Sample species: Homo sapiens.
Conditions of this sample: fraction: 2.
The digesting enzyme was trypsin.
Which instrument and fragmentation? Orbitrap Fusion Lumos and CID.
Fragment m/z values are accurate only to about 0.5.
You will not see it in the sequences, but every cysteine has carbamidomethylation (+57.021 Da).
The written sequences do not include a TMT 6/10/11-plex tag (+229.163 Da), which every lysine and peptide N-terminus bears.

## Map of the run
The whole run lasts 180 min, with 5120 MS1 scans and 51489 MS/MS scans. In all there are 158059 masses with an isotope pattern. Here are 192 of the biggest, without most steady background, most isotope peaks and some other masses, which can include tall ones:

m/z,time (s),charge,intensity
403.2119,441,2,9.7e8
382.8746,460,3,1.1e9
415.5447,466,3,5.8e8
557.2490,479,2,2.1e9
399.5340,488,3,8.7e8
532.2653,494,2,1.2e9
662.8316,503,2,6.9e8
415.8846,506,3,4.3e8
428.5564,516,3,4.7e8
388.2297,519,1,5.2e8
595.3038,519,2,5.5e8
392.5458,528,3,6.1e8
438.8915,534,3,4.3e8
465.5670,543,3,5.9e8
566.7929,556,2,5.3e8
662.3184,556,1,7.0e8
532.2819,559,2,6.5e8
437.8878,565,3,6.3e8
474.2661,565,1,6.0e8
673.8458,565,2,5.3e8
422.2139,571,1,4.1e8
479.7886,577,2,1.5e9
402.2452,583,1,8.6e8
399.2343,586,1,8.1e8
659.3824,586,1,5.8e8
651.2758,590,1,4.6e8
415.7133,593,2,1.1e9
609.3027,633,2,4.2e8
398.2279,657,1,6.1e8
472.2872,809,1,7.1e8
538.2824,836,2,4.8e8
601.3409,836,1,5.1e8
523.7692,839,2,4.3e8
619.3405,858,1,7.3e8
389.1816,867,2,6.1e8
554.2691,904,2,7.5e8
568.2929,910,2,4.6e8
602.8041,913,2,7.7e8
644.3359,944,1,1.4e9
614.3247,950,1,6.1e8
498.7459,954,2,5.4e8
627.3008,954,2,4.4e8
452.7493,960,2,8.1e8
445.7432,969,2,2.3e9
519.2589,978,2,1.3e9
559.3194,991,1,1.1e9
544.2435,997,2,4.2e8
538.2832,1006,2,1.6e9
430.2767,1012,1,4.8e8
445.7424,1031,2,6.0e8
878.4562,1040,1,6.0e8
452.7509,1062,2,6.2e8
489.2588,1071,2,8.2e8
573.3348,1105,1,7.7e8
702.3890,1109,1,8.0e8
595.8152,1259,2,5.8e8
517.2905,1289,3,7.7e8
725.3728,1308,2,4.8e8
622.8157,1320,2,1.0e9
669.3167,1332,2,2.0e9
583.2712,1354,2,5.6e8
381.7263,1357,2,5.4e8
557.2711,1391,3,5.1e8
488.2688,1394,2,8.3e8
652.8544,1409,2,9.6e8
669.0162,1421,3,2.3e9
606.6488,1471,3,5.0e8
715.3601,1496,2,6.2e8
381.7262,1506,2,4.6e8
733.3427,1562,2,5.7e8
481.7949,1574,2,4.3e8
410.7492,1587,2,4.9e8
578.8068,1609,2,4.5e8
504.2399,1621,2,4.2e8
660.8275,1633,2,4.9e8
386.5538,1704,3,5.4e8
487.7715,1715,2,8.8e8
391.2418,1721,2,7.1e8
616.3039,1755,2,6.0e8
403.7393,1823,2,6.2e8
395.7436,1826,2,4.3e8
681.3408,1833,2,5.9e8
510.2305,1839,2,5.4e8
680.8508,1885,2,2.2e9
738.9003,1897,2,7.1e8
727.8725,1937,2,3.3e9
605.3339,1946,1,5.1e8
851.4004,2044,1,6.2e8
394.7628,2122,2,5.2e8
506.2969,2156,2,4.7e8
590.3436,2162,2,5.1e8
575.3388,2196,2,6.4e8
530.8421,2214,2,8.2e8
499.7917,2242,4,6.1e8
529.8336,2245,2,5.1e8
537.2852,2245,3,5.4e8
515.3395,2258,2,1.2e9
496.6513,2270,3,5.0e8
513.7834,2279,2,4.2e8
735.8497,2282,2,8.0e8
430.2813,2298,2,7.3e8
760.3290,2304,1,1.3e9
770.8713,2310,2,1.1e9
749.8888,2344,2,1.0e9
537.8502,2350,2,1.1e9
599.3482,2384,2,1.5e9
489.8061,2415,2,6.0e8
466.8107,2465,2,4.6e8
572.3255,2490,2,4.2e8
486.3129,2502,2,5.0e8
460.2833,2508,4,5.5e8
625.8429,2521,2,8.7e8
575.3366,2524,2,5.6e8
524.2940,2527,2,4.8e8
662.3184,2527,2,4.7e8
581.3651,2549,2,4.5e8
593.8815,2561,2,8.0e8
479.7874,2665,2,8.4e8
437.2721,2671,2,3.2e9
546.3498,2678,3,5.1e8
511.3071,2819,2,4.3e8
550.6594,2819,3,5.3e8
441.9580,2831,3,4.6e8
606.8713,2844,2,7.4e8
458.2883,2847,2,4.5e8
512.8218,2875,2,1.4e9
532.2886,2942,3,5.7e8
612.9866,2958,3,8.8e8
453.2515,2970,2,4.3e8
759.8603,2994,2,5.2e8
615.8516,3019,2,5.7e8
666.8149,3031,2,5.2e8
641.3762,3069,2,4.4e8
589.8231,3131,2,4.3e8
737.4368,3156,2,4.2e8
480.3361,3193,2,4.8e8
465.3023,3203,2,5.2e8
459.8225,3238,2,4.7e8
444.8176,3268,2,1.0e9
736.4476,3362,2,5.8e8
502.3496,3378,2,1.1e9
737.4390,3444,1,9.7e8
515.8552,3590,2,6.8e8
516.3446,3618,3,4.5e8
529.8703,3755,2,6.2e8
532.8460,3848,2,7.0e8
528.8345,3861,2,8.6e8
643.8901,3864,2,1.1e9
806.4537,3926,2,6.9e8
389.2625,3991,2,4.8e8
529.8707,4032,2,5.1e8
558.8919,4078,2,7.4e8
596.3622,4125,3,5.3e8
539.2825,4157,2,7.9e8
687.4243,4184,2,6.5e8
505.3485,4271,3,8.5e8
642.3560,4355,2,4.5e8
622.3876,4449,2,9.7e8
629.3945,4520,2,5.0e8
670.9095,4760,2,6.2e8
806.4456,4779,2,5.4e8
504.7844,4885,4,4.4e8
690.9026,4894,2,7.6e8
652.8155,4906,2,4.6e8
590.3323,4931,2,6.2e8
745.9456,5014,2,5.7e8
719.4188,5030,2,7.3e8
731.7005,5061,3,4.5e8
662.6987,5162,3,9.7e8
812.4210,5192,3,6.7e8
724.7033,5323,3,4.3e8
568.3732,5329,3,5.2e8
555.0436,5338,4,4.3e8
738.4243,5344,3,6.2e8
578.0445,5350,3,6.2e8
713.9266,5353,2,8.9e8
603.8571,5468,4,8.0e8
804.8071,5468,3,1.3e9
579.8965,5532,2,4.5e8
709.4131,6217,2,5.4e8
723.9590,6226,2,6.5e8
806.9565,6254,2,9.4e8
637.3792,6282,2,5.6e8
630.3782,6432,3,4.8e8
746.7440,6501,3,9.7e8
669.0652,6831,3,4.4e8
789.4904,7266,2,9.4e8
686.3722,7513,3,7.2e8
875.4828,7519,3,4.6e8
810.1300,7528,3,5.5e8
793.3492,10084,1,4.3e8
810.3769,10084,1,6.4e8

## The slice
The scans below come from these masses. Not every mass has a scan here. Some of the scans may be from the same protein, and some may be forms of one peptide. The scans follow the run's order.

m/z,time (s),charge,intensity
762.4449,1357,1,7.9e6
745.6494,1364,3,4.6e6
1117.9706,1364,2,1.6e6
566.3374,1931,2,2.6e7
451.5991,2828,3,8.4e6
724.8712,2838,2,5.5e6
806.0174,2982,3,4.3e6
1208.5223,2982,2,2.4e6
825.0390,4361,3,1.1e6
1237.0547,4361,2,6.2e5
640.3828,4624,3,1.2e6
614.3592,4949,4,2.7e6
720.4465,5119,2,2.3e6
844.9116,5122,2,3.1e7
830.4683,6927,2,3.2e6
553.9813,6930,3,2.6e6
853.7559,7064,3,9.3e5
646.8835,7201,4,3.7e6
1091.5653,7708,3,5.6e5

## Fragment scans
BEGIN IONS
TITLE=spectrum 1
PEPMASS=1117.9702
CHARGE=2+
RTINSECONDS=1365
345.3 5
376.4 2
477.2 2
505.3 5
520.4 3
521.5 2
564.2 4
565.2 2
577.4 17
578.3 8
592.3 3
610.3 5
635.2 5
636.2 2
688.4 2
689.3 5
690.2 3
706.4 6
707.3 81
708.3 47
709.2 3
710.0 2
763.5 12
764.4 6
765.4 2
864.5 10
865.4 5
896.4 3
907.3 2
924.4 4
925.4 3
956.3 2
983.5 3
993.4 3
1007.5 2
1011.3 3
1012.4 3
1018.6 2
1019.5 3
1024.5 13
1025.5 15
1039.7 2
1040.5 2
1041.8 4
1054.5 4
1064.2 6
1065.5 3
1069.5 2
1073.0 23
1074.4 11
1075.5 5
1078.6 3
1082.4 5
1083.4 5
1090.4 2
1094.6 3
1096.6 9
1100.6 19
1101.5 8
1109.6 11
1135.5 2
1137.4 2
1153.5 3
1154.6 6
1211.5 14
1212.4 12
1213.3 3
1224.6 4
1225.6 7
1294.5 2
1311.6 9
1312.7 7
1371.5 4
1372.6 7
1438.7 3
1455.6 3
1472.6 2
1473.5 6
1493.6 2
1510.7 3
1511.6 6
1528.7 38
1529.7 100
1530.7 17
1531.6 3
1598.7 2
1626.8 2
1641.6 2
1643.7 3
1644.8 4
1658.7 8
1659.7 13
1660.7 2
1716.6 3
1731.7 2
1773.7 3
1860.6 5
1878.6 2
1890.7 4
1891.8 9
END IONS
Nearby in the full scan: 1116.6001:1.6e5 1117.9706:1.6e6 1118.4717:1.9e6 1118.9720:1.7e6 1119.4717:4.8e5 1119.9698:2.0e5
Interpreted peaks: y1 (376.4), y3 (520.4), y4 (577.4), y5 (706.4), y6 (763.5), y7 (864.5), y8 (1024.5), y9 (1153.5), y10 (1224.6), y11 (1311.6), y13 (1528.7), y14 (1643.7), y16 (1890.7), b1 (345.3), b2 (505.3), b3 (592.3), b4 (707.3), b5 (764.4), b6 (924.4), b7 (1011.3), b8 (1082.4), b9 (1211.5), b10 (1371.5), b11 (1472.6), b12 (1529.7), b13 (1658.7), y8-17 (1007.5), y13-18 (1510.7), b4-18 (689.3), b6-17 (907.3), b7-18 (993.4), b8-17 (1065.5), b11-17 (1455.6), b13-17 (1641.6), a2 (477.2), a6 (896.4), a7 (983.5), a8 (1054.5), y4 iso1 (578.3), b4 iso1 (708.3), b5 iso1 (765.4), y7 iso1 (865.4), b9 iso1 (1212.4), y11 iso1 (1312.7), b12 iso1 (1530.7)
Proposed peptides: {"DCSN[Deamidated]GCSAECTGEGGSK": "99%"}
Source protein: Branched-chain-amino-acid aminotransferase, cytosolic (BCAT1, P54687)

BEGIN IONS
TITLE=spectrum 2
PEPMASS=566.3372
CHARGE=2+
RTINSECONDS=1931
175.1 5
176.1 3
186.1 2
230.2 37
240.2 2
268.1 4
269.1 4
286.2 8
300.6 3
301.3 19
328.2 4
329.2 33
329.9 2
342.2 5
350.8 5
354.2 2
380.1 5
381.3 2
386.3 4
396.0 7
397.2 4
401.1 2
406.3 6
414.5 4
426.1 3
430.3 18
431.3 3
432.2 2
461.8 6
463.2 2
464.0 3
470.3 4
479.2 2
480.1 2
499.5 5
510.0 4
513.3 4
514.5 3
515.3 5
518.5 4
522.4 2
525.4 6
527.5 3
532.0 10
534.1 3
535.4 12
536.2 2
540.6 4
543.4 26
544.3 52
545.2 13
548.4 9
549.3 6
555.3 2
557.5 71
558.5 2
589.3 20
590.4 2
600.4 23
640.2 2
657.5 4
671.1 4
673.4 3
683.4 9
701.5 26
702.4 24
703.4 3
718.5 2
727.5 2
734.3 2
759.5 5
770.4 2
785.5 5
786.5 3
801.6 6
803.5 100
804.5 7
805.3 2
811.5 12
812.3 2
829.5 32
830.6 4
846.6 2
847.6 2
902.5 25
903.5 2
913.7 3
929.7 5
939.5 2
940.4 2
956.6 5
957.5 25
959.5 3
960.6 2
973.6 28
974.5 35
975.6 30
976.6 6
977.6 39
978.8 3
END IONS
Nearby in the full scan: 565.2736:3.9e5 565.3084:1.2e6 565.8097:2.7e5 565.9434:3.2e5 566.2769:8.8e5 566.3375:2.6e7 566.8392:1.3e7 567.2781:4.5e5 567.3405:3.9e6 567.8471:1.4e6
Interpreted peaks: y1 (175.1), y5 (589.3), y6 (702.4), y7 (803.5), b1 (329.2), b2 (430.3), b3 (543.4), b4 (600.4), b5 (701.5), b6 (829.5), b7 (957.5), y7-18 (785.5), b3-18 (525.4), b5-18 (683.4), b6-18 (811.5), b7-18 (939.5), b7-17 (940.4), a1 (301.3), a5 (673.4), y2-17 or y5-18^2 (286.2), parent-18^2 (557.5), y5 iso1 (590.4), y6 iso1 (703.4), y7 iso1 (804.5), b6 iso1 (830.6)
Proposed peptides: {"VTLGTQQR": "99%"}
Source protein: Schlafen family member 5 (SLFN5, Q08AF3)

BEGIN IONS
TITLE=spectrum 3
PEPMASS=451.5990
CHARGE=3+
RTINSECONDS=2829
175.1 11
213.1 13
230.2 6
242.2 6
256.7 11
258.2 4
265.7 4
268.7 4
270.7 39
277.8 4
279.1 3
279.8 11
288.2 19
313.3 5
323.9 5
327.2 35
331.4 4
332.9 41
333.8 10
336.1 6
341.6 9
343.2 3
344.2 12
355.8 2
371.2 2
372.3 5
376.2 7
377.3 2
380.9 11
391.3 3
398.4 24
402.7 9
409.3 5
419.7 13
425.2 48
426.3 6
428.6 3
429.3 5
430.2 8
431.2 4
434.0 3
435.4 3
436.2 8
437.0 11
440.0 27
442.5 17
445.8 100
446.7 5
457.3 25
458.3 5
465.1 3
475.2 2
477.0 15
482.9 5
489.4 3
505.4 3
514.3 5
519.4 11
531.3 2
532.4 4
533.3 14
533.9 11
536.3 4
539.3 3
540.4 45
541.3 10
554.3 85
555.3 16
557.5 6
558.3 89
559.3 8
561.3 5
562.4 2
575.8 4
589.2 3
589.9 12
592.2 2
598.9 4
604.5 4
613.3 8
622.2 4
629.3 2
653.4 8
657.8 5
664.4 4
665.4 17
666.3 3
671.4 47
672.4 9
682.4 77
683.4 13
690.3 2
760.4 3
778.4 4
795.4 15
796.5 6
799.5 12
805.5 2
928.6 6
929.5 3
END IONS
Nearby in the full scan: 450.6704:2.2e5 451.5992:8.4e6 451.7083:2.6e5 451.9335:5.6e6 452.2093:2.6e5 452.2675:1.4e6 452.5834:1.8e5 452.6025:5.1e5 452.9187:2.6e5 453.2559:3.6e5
Interpreted peaks: y1 (175.1), y2 (288.2), y3 (425.2), y3^2 (213.1), y4 (554.3), y5 (682.4), y5^2 (341.6), y6 (795.4), y6^2 (398.4), b1 (344.2), b2 (457.3), b3 (558.3), b4 (671.4), b5 (799.5), b6 (928.6), b7^2 (533.3), b8^2 (589.9), b3-18 (540.4), b4-18^2 (327.2), a2 (429.3), parent-18^3 (445.8), y3 iso1 (426.3), b2 iso1 (458.3), y4 iso1 (555.3), b3 iso1 (559.3), b4 iso1 (672.4), y5 iso1 (683.4), y6 iso1 (796.5), b6 iso1 (929.5)
Proposed peptides: {"NLTLQEHLR": "99%"}
Source protein: Centrosomal protein of 85 kDa (CEP85, Q6P2H3)

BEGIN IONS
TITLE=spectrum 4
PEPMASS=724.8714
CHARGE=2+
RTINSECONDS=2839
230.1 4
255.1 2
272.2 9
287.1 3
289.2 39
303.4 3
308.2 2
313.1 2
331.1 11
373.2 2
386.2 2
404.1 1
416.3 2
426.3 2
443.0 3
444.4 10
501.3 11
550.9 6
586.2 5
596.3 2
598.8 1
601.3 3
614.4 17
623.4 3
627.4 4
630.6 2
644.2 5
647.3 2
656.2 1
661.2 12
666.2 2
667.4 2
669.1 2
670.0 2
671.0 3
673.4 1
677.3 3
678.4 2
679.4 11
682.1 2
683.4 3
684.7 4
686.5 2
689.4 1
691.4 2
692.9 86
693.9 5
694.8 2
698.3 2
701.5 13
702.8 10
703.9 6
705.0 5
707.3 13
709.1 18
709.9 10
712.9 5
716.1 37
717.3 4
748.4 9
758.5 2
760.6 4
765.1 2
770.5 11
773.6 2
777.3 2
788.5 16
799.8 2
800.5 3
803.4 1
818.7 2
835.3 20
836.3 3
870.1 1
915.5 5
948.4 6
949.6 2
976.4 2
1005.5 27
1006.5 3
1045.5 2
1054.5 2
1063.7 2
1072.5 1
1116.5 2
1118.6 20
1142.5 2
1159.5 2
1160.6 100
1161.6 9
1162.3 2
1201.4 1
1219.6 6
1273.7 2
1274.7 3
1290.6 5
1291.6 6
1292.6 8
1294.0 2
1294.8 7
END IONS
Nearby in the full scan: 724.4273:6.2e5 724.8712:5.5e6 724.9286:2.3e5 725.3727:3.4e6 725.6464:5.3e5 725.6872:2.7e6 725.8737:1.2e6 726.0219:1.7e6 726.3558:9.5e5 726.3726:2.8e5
Interpreted peaks: y2 (289.2), y5 (661.2), y6 (748.4), y7 (835.3), y8 (948.4), y9 (1005.5), y10 (1118.6), b2 (444.4), b3 (501.3), b4 (614.4), b5 (701.5), b6 (788.5), b8 (1045.5), b9 (1160.6), b10 (1274.7), y2-17 (272.2), y5-17 (644.2), b2-18 (426.3), b5-18 (683.4), b6-18 (770.5), a1 (303.4), a2 (416.3), b1 or y5^2 (331.1), parent-18^2 (716.1), y7 iso1 (836.3), y9 iso1 (1006.5), b9 iso1 (1161.6)
Proposed peptides: {"TLGLSSPCDNR": "99%"}
Source protein: Dual specificity protein phosphatase 6 (DUSP6, Q16828)

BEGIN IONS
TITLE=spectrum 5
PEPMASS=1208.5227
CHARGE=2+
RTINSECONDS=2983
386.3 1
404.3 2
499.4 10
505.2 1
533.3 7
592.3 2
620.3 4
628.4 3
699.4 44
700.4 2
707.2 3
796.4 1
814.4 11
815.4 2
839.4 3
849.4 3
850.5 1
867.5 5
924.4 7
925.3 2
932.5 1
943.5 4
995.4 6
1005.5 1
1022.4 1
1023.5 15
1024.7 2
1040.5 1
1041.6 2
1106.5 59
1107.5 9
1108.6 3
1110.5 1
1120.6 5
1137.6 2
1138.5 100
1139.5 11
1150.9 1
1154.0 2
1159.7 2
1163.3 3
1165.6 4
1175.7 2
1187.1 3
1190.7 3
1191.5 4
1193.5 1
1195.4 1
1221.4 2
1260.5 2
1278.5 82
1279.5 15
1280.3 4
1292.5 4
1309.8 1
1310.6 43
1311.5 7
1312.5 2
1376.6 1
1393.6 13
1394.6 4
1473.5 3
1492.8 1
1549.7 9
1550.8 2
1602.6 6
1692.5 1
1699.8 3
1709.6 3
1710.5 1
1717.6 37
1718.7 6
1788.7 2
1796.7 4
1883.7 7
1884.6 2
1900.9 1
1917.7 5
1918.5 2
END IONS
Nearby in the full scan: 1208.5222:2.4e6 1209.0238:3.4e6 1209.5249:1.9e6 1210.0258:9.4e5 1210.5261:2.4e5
Interpreted peaks: y4 (499.4), y5 (628.4), y6 (699.4), y7 (814.4), y8 (943.5), y9 (1106.5), y10 (1221.4), y11 (1278.5), y12 (1393.6), y14 (1549.7), y15 (1709.6), y16 (1796.7), y17 (1883.7), b3 (533.3), b4 (620.3), b5 (707.2), b6 (867.5), b7 (924.4), b8 (1023.5), b9 (1138.5), b11 (1310.6), b12 (1473.5), b13 (1602.6), b14 (1717.6), b15 (1788.7), b16 (1917.7), b6-18 (849.4), b8-18 (1005.5), b9-18 (1120.6), b11-18 (1292.5), b14-18 (1699.8), a6 (839.4), a8 (995.4), y6 iso1 (700.4), y7 iso1 (815.4), b6-18 iso1 (850.5), b7 iso1 (925.3), b8 iso1 (1024.7), y9 iso1 (1107.5), b9 iso1 (1139.5), y11 iso1 (1279.5), b11 iso1 (1311.5), y12 iso1 (1394.6), y14 iso1 (1550.8), y15 iso1 (1710.5), b14 iso1 (1718.7), y17 iso1 (1884.6)
Proposed peptides: {"SSESSCGVDGDYEDAELNPR": "99%"}
Source protein: Breakpoint cluster region protein (BCR, P11274)

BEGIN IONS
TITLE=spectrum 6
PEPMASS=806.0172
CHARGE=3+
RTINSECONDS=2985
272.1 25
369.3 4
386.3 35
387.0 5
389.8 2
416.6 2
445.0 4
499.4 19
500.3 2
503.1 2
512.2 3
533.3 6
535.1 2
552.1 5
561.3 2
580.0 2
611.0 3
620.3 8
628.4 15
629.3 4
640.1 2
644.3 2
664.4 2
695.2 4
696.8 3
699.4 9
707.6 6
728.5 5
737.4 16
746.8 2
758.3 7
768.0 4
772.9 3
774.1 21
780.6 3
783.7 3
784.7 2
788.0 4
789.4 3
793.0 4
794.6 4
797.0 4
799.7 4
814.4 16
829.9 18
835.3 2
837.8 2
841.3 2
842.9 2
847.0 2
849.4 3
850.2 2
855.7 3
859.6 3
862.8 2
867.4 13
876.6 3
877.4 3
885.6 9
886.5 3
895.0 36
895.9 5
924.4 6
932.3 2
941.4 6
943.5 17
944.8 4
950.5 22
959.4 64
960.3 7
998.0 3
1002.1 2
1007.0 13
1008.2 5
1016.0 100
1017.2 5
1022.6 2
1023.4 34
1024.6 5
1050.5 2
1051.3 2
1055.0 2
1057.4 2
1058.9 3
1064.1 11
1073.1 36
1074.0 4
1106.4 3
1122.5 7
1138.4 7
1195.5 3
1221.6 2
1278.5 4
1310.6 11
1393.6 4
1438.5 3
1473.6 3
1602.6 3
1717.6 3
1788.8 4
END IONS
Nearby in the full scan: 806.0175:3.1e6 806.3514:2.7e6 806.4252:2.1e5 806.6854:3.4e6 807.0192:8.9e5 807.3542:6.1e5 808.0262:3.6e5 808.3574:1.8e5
Same neutral mass as scan 5, at another charge and at about the same time. Shared peaks include scan 5's b15, y4, y5, y6, y7, y8, y10 and y12.
Interpreted peaks: y2 (272.1), y3 (386.3), y4 (499.4), y5 (628.4), y6 (699.4), y7 (814.4), y8 (943.5), y10 (1221.6), y12 (1393.6), y13^2 (746.8), y19^2 (1050.5), b3 (533.3), b4 (620.3), b6 (867.4), b7 (924.4), b8 (1023.4), b10 (1195.5), b11 (1310.6), b12 (1473.6), b12^2 (737.4), b13 (1602.6), b15 (1788.8), b15^2 (895.0), b16^2 (959.4), b17^2 (1016.0), b18^2 (1073.1), b6-18 (849.4), b16-18^2 (950.5), b18-18^2 (1064.1), y18^2 or b17-18^2 (1007.0), y4 iso1 (500.3), y5 iso1 (629.3), b6-18 iso1 (850.2), b8 iso1 (1024.6)
Proposed peptides: {"SSESSCGVDGDYEDAELNPR": "99%"}
Source protein: Breakpoint cluster region protein (BCR, P11274)

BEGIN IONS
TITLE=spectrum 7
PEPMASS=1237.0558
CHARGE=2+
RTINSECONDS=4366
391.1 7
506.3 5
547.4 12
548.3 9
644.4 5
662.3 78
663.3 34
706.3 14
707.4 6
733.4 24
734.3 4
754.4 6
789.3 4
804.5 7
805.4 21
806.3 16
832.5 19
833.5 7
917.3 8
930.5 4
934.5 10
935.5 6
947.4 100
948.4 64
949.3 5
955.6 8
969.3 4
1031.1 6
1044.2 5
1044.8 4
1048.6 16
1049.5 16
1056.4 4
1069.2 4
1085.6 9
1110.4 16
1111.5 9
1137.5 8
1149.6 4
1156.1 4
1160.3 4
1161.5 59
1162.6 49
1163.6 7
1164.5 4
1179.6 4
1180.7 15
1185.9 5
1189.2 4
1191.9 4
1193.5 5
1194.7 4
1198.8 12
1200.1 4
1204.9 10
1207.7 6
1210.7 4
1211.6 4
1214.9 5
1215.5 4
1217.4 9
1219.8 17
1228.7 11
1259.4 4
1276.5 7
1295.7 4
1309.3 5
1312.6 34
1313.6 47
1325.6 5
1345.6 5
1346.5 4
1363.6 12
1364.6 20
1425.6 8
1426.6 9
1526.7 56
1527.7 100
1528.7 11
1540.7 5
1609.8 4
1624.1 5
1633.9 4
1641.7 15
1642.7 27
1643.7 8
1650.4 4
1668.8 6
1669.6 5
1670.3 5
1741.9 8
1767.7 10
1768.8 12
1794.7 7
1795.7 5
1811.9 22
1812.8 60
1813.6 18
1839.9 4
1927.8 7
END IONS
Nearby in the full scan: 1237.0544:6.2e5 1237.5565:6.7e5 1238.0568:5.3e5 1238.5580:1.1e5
Interpreted peaks: y3 (391.1), y4 (506.3), y6 (706.3), y7 (805.4), y8 (934.5), y9 (1048.6), y10 (1161.5), y12 (1363.6), y13 (1526.7), y14 (1641.7), y16 (1811.9), b3 (547.4), b4 (662.3), b5 (733.4), b6 (832.5), b7 (947.4), b8 (1110.4), b10 (1312.6), b11 (1425.6), b13 (1668.8), b14 (1767.7), y12-18 (1345.6), y16-17 (1794.7), b4-18 (644.4), b9-18 (1179.6), a6 (804.5), b4 iso1 (663.3), y6 iso1 (707.4), b5 iso1 (734.3), b6 iso1 (833.5), y8 iso1 (935.5), b7 iso1 (948.4), b8 iso1 (1111.5), y10 iso1 (1162.6), b11 iso1 (1426.6), b14 iso1 (1768.8), y16-17 iso1 (1795.7)
Proposed peptides: {"STEDAVDYSDINEVAEDESR": "99%"}
Source protein: Transcription initiation factor TFIID subunit 1 (TAF1, P21675)

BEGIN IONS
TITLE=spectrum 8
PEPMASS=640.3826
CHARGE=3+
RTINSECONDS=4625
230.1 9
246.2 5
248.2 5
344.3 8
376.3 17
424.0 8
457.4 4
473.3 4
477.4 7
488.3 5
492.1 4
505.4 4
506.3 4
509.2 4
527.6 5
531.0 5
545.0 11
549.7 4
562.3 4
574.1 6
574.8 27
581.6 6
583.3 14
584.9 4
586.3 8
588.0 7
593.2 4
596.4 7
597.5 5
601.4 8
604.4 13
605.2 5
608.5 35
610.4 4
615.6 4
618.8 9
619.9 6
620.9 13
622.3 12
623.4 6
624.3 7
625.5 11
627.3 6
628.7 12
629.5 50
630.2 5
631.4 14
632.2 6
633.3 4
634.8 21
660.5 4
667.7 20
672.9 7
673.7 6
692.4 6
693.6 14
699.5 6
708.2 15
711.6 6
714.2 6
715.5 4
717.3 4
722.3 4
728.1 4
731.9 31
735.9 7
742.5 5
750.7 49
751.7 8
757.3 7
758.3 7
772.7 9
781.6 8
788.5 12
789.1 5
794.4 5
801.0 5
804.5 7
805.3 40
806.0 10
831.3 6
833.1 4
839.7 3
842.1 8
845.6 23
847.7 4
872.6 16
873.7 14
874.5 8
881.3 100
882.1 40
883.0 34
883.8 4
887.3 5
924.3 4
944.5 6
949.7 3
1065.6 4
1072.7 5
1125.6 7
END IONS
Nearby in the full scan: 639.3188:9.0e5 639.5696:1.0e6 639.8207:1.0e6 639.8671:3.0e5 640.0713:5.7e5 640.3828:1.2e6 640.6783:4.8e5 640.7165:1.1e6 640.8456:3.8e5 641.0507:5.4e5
Interpreted peaks: y1 (376.3), y3 (847.7), y5^2 (545.0), y7^2 (667.7), y8^2 (731.9), y9^2 (788.5), b1 (344.3), b2 (457.4), b3 (586.3), b5 (831.3), b6 (944.5), b7 (1072.7), b9^2 (772.7)
Proposed peptides: {"NIENMLQNKK": "90%"}
Source protein: Transcription initiation factor TFIID subunit 1 (TAF1, P21675) (or a close relative)

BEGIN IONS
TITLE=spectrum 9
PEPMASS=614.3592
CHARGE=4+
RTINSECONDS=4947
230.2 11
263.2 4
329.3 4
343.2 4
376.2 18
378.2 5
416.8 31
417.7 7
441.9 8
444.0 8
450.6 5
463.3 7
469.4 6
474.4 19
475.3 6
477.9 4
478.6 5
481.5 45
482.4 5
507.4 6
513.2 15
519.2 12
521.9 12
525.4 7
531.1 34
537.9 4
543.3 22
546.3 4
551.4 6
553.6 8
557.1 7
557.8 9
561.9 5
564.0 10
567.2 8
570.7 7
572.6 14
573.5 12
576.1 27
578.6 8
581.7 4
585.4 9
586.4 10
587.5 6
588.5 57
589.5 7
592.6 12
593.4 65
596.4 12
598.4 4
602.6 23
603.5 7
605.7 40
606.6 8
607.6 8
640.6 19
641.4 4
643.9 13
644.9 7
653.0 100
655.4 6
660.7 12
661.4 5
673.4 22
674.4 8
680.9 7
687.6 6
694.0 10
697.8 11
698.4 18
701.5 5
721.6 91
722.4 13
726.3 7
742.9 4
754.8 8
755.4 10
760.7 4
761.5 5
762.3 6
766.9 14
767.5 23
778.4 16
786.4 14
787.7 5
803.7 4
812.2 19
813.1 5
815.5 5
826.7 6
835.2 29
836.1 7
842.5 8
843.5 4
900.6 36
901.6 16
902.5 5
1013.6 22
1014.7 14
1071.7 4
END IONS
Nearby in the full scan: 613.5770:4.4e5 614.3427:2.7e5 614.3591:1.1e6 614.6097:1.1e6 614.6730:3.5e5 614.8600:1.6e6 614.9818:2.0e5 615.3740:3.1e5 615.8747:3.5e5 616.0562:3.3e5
Interpreted peaks: y1 (376.2), y3^2 (416.8), y4^2 (474.4), y5^2 (531.1), y6^2 (588.5), y7^2 (653.0), y8^2 (721.6), y8^3 (481.5), y9^3 (519.2), y10^2 (835.2), b1 (329.3), b4 (673.4), b5 (786.4), b6 (900.6), b7 (1013.6), b8^2 (576.1), b9^2 (640.6), b10^2 (697.8), b12^2 (812.2), b4-18 (655.4), b4 iso1 (674.4), b6 iso1 (901.6), b7 iso1 (1014.7)
Proposed peptides: {"VENTLNIHEDLDKVK": "99%"}
Source protein: Nuclear receptor coactivator 7 (NCOA7, Q8NI08)

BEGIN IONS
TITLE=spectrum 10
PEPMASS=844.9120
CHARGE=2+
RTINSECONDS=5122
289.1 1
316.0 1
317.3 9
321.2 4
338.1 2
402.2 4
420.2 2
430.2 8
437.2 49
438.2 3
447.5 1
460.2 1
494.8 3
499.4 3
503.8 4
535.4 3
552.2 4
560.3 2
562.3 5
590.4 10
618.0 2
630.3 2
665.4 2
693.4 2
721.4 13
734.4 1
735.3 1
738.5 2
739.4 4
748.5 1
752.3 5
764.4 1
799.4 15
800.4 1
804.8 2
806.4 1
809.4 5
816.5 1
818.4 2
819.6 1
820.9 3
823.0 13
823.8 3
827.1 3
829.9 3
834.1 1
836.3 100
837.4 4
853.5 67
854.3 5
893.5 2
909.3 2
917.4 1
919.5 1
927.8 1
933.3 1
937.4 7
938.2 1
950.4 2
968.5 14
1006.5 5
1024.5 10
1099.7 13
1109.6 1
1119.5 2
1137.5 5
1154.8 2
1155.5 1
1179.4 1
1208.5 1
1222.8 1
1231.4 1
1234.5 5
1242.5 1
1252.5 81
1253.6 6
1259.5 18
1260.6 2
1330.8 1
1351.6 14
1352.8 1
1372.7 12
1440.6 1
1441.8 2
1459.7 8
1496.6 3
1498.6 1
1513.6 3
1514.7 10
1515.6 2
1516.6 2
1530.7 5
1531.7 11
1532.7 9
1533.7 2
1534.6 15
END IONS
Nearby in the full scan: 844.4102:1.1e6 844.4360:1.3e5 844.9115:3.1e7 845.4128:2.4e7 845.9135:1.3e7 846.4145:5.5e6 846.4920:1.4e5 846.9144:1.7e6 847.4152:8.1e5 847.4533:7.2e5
Interpreted peaks: y2 (338.1), y3 (437.2), y4 (552.2), y5 (665.4), y6 (752.3), y7 (853.5), y8 (968.5), y9 (1099.7), y10 (1259.5), y11 (1372.7), b1 (317.3), b2 (430.2), b3 (590.4), b4 (721.4), b6 (937.4), b7 (1024.5), b8 (1137.5), b9 (1252.5), b10 (1351.6), b11 (1514.7), y2-17 (321.2), y3-17 (420.2), y8-18 (950.4), b7-18 (1006.5), b8-18 (1119.5), b9-18 (1234.5), a2 (402.2), a3 (562.3), y3 iso1 (438.2), y7 iso1 (854.3), b6 iso1 (938.2), b9 iso1 (1253.6), y10 iso1 (1260.6), b10 iso1 (1352.8), b11 iso1 (1515.6)
Proposed peptides: {"SLCMDTSLDVYR": "99%"}
Source protein: Dehydrogenase/reductase SDR family member 7 (DHRS7, Q9Y394)

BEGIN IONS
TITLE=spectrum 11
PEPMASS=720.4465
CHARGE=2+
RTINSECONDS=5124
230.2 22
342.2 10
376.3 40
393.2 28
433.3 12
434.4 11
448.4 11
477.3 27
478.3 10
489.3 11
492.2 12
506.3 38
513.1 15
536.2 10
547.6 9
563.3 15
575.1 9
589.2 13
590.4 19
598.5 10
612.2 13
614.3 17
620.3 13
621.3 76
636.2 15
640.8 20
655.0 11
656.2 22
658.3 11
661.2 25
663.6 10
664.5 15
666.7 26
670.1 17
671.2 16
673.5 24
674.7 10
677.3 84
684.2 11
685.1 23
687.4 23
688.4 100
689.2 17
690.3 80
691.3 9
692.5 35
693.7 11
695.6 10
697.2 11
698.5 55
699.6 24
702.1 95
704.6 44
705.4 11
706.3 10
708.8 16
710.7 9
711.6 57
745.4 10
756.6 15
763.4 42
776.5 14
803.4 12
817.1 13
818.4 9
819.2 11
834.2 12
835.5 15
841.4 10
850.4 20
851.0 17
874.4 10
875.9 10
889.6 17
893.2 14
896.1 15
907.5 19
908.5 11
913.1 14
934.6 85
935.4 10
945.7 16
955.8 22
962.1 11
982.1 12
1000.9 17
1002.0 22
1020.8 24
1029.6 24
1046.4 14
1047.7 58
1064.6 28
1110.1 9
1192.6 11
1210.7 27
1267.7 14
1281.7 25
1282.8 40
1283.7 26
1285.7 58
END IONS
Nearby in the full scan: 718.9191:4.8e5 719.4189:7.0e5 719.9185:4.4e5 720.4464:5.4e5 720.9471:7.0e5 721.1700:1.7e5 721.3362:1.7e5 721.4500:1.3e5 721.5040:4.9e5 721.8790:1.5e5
Interpreted peaks: y1 (376.3), y2 (477.3), y3 (590.4), y4 (677.3), y5 (776.5), y7 (934.6), y8 (1047.7), b1 (393.2), b2 (506.3), b3 (563.3), b5 (763.4), b6 (850.4), b8 (1064.6), y8-18 (1029.6), b5-18 (745.4), parent-18^2 (711.6), y7 iso1 (935.4)
Proposed peptides: {"YLGTVSLTK": "99%"}
Source protein: Dehydrogenase/reductase SDR family member 7 (DHRS7, Q9Y394)

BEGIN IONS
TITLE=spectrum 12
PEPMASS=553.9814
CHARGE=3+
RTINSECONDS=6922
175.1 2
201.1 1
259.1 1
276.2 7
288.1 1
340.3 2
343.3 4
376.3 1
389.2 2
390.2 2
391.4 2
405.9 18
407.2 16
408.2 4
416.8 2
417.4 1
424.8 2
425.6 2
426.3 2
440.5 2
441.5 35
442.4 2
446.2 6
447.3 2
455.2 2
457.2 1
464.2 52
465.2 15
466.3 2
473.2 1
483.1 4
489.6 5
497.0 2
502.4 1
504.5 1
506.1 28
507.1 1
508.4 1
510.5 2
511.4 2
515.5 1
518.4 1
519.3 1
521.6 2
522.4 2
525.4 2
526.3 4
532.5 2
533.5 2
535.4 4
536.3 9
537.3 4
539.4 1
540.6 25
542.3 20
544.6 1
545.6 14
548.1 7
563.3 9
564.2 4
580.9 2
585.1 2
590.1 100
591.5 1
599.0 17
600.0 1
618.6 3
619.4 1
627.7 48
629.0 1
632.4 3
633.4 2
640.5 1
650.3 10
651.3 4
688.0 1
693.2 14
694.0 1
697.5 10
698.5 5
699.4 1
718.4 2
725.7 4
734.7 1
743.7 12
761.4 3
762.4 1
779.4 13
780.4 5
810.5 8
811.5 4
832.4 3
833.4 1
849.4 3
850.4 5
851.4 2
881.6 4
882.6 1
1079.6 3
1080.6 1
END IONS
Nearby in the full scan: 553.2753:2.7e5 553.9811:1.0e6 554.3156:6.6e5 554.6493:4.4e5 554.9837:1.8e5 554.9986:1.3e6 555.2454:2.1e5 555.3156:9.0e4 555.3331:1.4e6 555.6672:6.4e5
Interpreted peaks: y2 (276.2), y3 (407.2), y4 (464.2), y5 (563.3), y6 (650.3), y7 (779.4), y8 (850.4), y8^2 (425.6), b1 (343.3), b5 (697.5), b6 (810.5), b6^2 (405.9), b7 (881.6), b7^2 (441.5), b8^2 (506.1), b10^2 (599.0), b11^2 (627.7), b12^2 (693.2), b13^2 (743.7), y4-18 (446.2), y6-18 (632.4), y8-18 (832.4), b3-18 (535.4), b9-18^2 (540.6), b10-18^2 (590.1), a3 (525.4), y3 iso1 (408.2), y4-18 iso1 (447.3), y4 iso1 (465.2), y5 iso1 (564.2), y6 iso1 (651.3), b5 iso1 (698.5), y7 iso1 (780.4), b6 iso1 (811.5), y8-18 iso1 (833.4), y8 iso1 (851.4), b7 iso1 (882.6)
Proposed peptides: {"LPLSGLAESVGMTR": "99%"}
Source protein: Centrosomal protein of 85 kDa (CEP85, Q6P2H3)

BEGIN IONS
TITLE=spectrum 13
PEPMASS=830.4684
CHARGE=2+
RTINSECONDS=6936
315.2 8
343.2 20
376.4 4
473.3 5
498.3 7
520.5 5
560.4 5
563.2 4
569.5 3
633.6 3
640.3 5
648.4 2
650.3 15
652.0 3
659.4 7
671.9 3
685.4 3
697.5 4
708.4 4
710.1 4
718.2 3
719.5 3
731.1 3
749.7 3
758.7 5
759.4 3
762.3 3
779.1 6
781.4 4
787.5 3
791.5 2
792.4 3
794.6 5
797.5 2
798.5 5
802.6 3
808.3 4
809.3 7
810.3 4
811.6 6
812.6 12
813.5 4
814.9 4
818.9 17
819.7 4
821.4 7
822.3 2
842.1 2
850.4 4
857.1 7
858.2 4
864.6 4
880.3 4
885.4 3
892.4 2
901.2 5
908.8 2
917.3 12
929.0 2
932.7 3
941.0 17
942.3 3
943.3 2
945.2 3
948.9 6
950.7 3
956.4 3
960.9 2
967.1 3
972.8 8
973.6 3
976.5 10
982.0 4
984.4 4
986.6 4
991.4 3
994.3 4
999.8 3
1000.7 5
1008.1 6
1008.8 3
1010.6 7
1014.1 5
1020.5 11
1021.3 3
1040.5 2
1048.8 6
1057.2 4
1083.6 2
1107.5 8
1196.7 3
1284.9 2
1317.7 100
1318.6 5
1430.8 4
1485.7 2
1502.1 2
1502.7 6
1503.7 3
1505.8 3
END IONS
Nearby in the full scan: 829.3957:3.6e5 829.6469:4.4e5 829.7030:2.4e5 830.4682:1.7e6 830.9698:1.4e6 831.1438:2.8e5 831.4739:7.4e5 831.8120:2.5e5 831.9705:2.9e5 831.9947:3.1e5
The same neutral mass as scan 12, in a different charge state and at about the same time. The peaks in common include that scan's b1, b5, y6 and y8.
Interpreted peaks: y6 (650.3), y8 (850.4), y10 (1020.5), y11 (1107.5), y13 (1317.7), b1 (343.2), b4 (640.3), b5 (697.5), b8 (1010.6), b10 (1196.7), b13 (1485.7), y7-17 (762.3), b6-18 (792.4), a1 (315.2), y10 iso1 (1021.3), y13 iso1 (1318.6)
Proposed peptides: {"LPLSGLAESVGMTR": "99%"}
Source protein: Centrosomal protein of 85 kDa (CEP85, Q6P2H3)

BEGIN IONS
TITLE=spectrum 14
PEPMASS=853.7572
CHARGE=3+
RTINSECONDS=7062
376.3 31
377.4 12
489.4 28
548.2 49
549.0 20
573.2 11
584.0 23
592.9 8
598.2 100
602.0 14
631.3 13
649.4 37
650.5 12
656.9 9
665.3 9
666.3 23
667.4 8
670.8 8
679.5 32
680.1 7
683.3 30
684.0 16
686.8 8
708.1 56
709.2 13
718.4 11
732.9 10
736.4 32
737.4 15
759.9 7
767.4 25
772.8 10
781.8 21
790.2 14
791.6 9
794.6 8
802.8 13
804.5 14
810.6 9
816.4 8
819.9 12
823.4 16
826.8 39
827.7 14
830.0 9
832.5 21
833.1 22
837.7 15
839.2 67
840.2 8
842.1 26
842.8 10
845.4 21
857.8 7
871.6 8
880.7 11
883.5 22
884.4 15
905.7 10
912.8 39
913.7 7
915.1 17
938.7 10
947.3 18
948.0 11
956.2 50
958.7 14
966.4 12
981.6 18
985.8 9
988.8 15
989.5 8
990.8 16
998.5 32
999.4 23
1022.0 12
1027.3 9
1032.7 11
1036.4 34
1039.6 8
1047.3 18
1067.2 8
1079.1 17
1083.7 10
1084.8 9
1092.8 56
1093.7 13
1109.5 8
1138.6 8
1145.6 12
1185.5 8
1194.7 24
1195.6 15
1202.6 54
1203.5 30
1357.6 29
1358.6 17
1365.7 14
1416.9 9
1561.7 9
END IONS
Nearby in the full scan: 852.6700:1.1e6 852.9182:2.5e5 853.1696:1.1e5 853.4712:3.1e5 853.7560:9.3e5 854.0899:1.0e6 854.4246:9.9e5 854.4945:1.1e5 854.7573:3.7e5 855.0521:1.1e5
Interpreted peaks: y1 (376.3), y2 (489.4), y3 (649.4), y4 (736.4), y5 (883.5), y6 (998.5), y7 (1145.6), y7^2 (573.2), y8 (1202.6), y8^2 (602.0), y9 (1365.7), y9^2 (683.3), y10^2 (732.9), y11^2 (790.2), y15^2 (1109.5), b3 (666.3), b5 (981.6), b6^2 (548.2), b7 (1194.7), b7^2 (598.2), b8 (1357.6), b8^2 (679.5), b9^2 (708.1), b11^2 (839.2), b12^2 (912.8), b13^2 (956.2), b14^2 (1036.4), b15^2 (1092.8), y3-18 (631.3), y4-18 (718.4), y8-17 (1185.5), y3 iso1 (650.5), b3 iso1 (667.4), y4 iso1 (737.4), y5 iso1 (884.4), y6 iso1 (999.4), b7 iso1 (1195.6), y8 iso1 (1203.5), b8 iso1 (1358.6)
Proposed peptides: {"IHWWENVYGFDM[Oxidation]SCIK": "99%"}
Source protein: Protein arginine N-methyltransferase 1 (PRMT1, Q99873)

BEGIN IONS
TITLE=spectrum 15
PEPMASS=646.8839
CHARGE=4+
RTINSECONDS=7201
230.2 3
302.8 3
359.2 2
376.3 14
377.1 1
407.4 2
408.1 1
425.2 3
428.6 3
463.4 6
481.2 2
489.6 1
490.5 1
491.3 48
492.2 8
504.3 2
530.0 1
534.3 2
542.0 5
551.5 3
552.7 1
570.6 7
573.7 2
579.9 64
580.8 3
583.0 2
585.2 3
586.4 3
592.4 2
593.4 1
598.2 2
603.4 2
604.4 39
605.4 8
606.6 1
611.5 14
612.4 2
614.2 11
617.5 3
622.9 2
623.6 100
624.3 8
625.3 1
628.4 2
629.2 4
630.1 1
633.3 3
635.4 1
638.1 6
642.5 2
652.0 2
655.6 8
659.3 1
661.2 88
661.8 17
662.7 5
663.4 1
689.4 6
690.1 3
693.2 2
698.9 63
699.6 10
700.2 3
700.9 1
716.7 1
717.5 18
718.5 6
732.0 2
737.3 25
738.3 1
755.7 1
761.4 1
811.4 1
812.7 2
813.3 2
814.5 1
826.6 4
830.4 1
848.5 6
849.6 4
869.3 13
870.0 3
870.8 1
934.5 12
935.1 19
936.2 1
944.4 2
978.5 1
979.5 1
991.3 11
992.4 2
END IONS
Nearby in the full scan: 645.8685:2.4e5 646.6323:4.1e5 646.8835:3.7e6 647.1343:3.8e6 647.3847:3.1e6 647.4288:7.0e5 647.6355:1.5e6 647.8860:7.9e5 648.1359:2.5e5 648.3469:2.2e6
Interpreted peaks: y1 (376.3), y2 (491.3), y3 (604.4), y4 (717.5), y5 (848.5), b3 (551.5), b11^2 (869.3), b11^3 (579.9), b12^2 (934.5), b12^3 (623.6), b13^2 (991.3), b13^3 (661.2), b14^3 (698.9), b15^3 (737.3), y4-18 (699.6), y1 iso1 (377.1), y2 iso1 (492.2), y3 iso1 (605.4), y4 iso1 (718.5), y5 iso1 (849.6)
Proposed peptides: {"IAHFDLKPENIMLLDK": "99%"}
Source protein: Death-associated protein kinase 3 (DAPK3, O43293) (or a close relative)

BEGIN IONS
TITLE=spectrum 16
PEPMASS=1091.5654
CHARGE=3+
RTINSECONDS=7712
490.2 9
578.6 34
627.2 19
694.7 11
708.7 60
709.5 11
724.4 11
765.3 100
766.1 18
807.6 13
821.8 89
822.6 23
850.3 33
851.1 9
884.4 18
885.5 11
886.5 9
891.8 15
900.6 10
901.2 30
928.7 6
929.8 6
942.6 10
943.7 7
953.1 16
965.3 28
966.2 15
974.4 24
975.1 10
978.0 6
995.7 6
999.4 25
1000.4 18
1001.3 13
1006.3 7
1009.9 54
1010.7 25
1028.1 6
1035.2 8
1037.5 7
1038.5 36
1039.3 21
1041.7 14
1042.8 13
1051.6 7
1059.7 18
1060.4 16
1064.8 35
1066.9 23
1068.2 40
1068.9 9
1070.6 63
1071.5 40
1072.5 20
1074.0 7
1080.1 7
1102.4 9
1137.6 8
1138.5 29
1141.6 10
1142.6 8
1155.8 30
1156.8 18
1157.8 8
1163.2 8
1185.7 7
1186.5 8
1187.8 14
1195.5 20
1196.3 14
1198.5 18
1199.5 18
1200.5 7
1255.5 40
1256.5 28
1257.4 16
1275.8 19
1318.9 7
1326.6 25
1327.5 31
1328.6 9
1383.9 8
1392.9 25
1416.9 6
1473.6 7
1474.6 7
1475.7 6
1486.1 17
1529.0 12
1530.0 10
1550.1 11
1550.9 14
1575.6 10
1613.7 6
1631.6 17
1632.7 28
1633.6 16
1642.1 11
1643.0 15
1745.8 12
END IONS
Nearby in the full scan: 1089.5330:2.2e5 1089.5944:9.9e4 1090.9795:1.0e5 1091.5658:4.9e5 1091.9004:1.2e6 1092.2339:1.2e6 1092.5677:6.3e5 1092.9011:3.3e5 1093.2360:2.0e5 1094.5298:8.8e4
Interpreted peaks: y3 (490.2), y5 (724.4), y6 (884.4), y7 (999.4), y8 (1070.6), y9 (1141.6), y10 (1198.5), y11 (1255.5), y12 (1326.6), y13 (1473.6), y15 (1631.6), y19^2 (1059.7), b4 (928.7), b5 (1041.7), b6 (1155.8), b6^2 (578.6), b7^2 (627.2), b8^2 (708.7), b9 (1529.0), b9^2 (765.3), b10 (1642.1), b10^2 (821.8), b11^2 (850.3), b12^2 (900.6), b13^2 (974.4), b14^2 (1009.9), b15^2 (1038.5), b16^2 (1066.9), b17^2 (1102.4), b18^2 (1137.6), b21^2 (1318.9), b24^2 (1550.1), y15-18 (1613.7), b12-18^2 (891.8), y6 iso1 (885.5), y7 iso1 (1000.4), y8 iso1 (1071.5), y9 iso1 (1142.6), b6 iso1 (1156.8), y11 iso1 (1256.5), y13 iso1 (1474.6), b9 iso1 (1530.0)
Proposed peptides: {"KVIEINPYLLGTM[Oxidation]AGGAADCSFWER": "99%"}
Source protein: Proteasome subunit beta type-5 (PSMB5, P28074)

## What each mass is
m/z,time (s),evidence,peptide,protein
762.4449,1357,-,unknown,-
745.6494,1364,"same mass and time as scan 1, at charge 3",DCSN[Deamidated]GCSAECTGEGGSK,BCAT1
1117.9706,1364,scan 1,DCSN[Deamidated]GCSAECTGEGGSK,BCAT1
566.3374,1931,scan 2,VTLGTQQR,SLFN5
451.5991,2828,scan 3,NLTLQEHLR,CEP85
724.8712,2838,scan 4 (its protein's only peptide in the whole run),TLGLSSPCDNR,DUSP6 (rests on one peptide)
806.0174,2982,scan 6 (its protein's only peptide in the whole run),SSESSCGVDGDYEDAELNPR,BCR (rests on one peptide)
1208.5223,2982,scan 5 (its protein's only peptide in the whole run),SSESSCGVDGDYEDAELNPR,BCR (rests on one peptide)
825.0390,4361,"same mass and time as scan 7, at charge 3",STEDAVDYSDINEVAEDESR,TAF1
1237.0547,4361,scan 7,STEDAVDYSDINEVAEDESR,TAF1
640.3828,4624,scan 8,NIENMLQNKK,TAF1 (or a close relative)
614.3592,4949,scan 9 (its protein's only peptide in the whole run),VENTLNIHEDLDKVK,NCOA7 (rests on one peptide)
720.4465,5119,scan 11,YLGTVSLTK,DHRS7
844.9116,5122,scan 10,SLCMDTSLDVYR,DHRS7
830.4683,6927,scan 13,LPLSGLAESVGMTR,CEP85
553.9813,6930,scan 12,LPLSGLAESVGMTR,CEP85
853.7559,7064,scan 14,IHWWENVYGFDM[Oxidation]SCIK,PRMT1
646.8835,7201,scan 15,IAHFDLKPENIMLLDK,DAPK3 (or a close relative)
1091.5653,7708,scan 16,KVIEINPYLLGTM[Oxidation]AGGAADCSFWER,PSMB5

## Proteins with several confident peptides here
- Scans 3, 12 and 13: 2 peptides of Centrosomal protein of 85 kDa (CEP85, Q6P2H3). These scans cover residues 118-131 and 646-654 of its 762 residues.
- Scans 7 and 8: 2 peptides of Transcription initiation factor TFIID subunit 1 (TAF1, P21675). These scans cover residues 103-122 and 1124-1133 of its 1893 residues. 1 of the peptides could also come from a close relative.
- Scans 10 and 11: 2 peptides of Dehydrogenase/reductase SDR family member 7 (DHRS7, Q9Y394). These scans cover residues 145-156 and 163-171 of its 339 residues.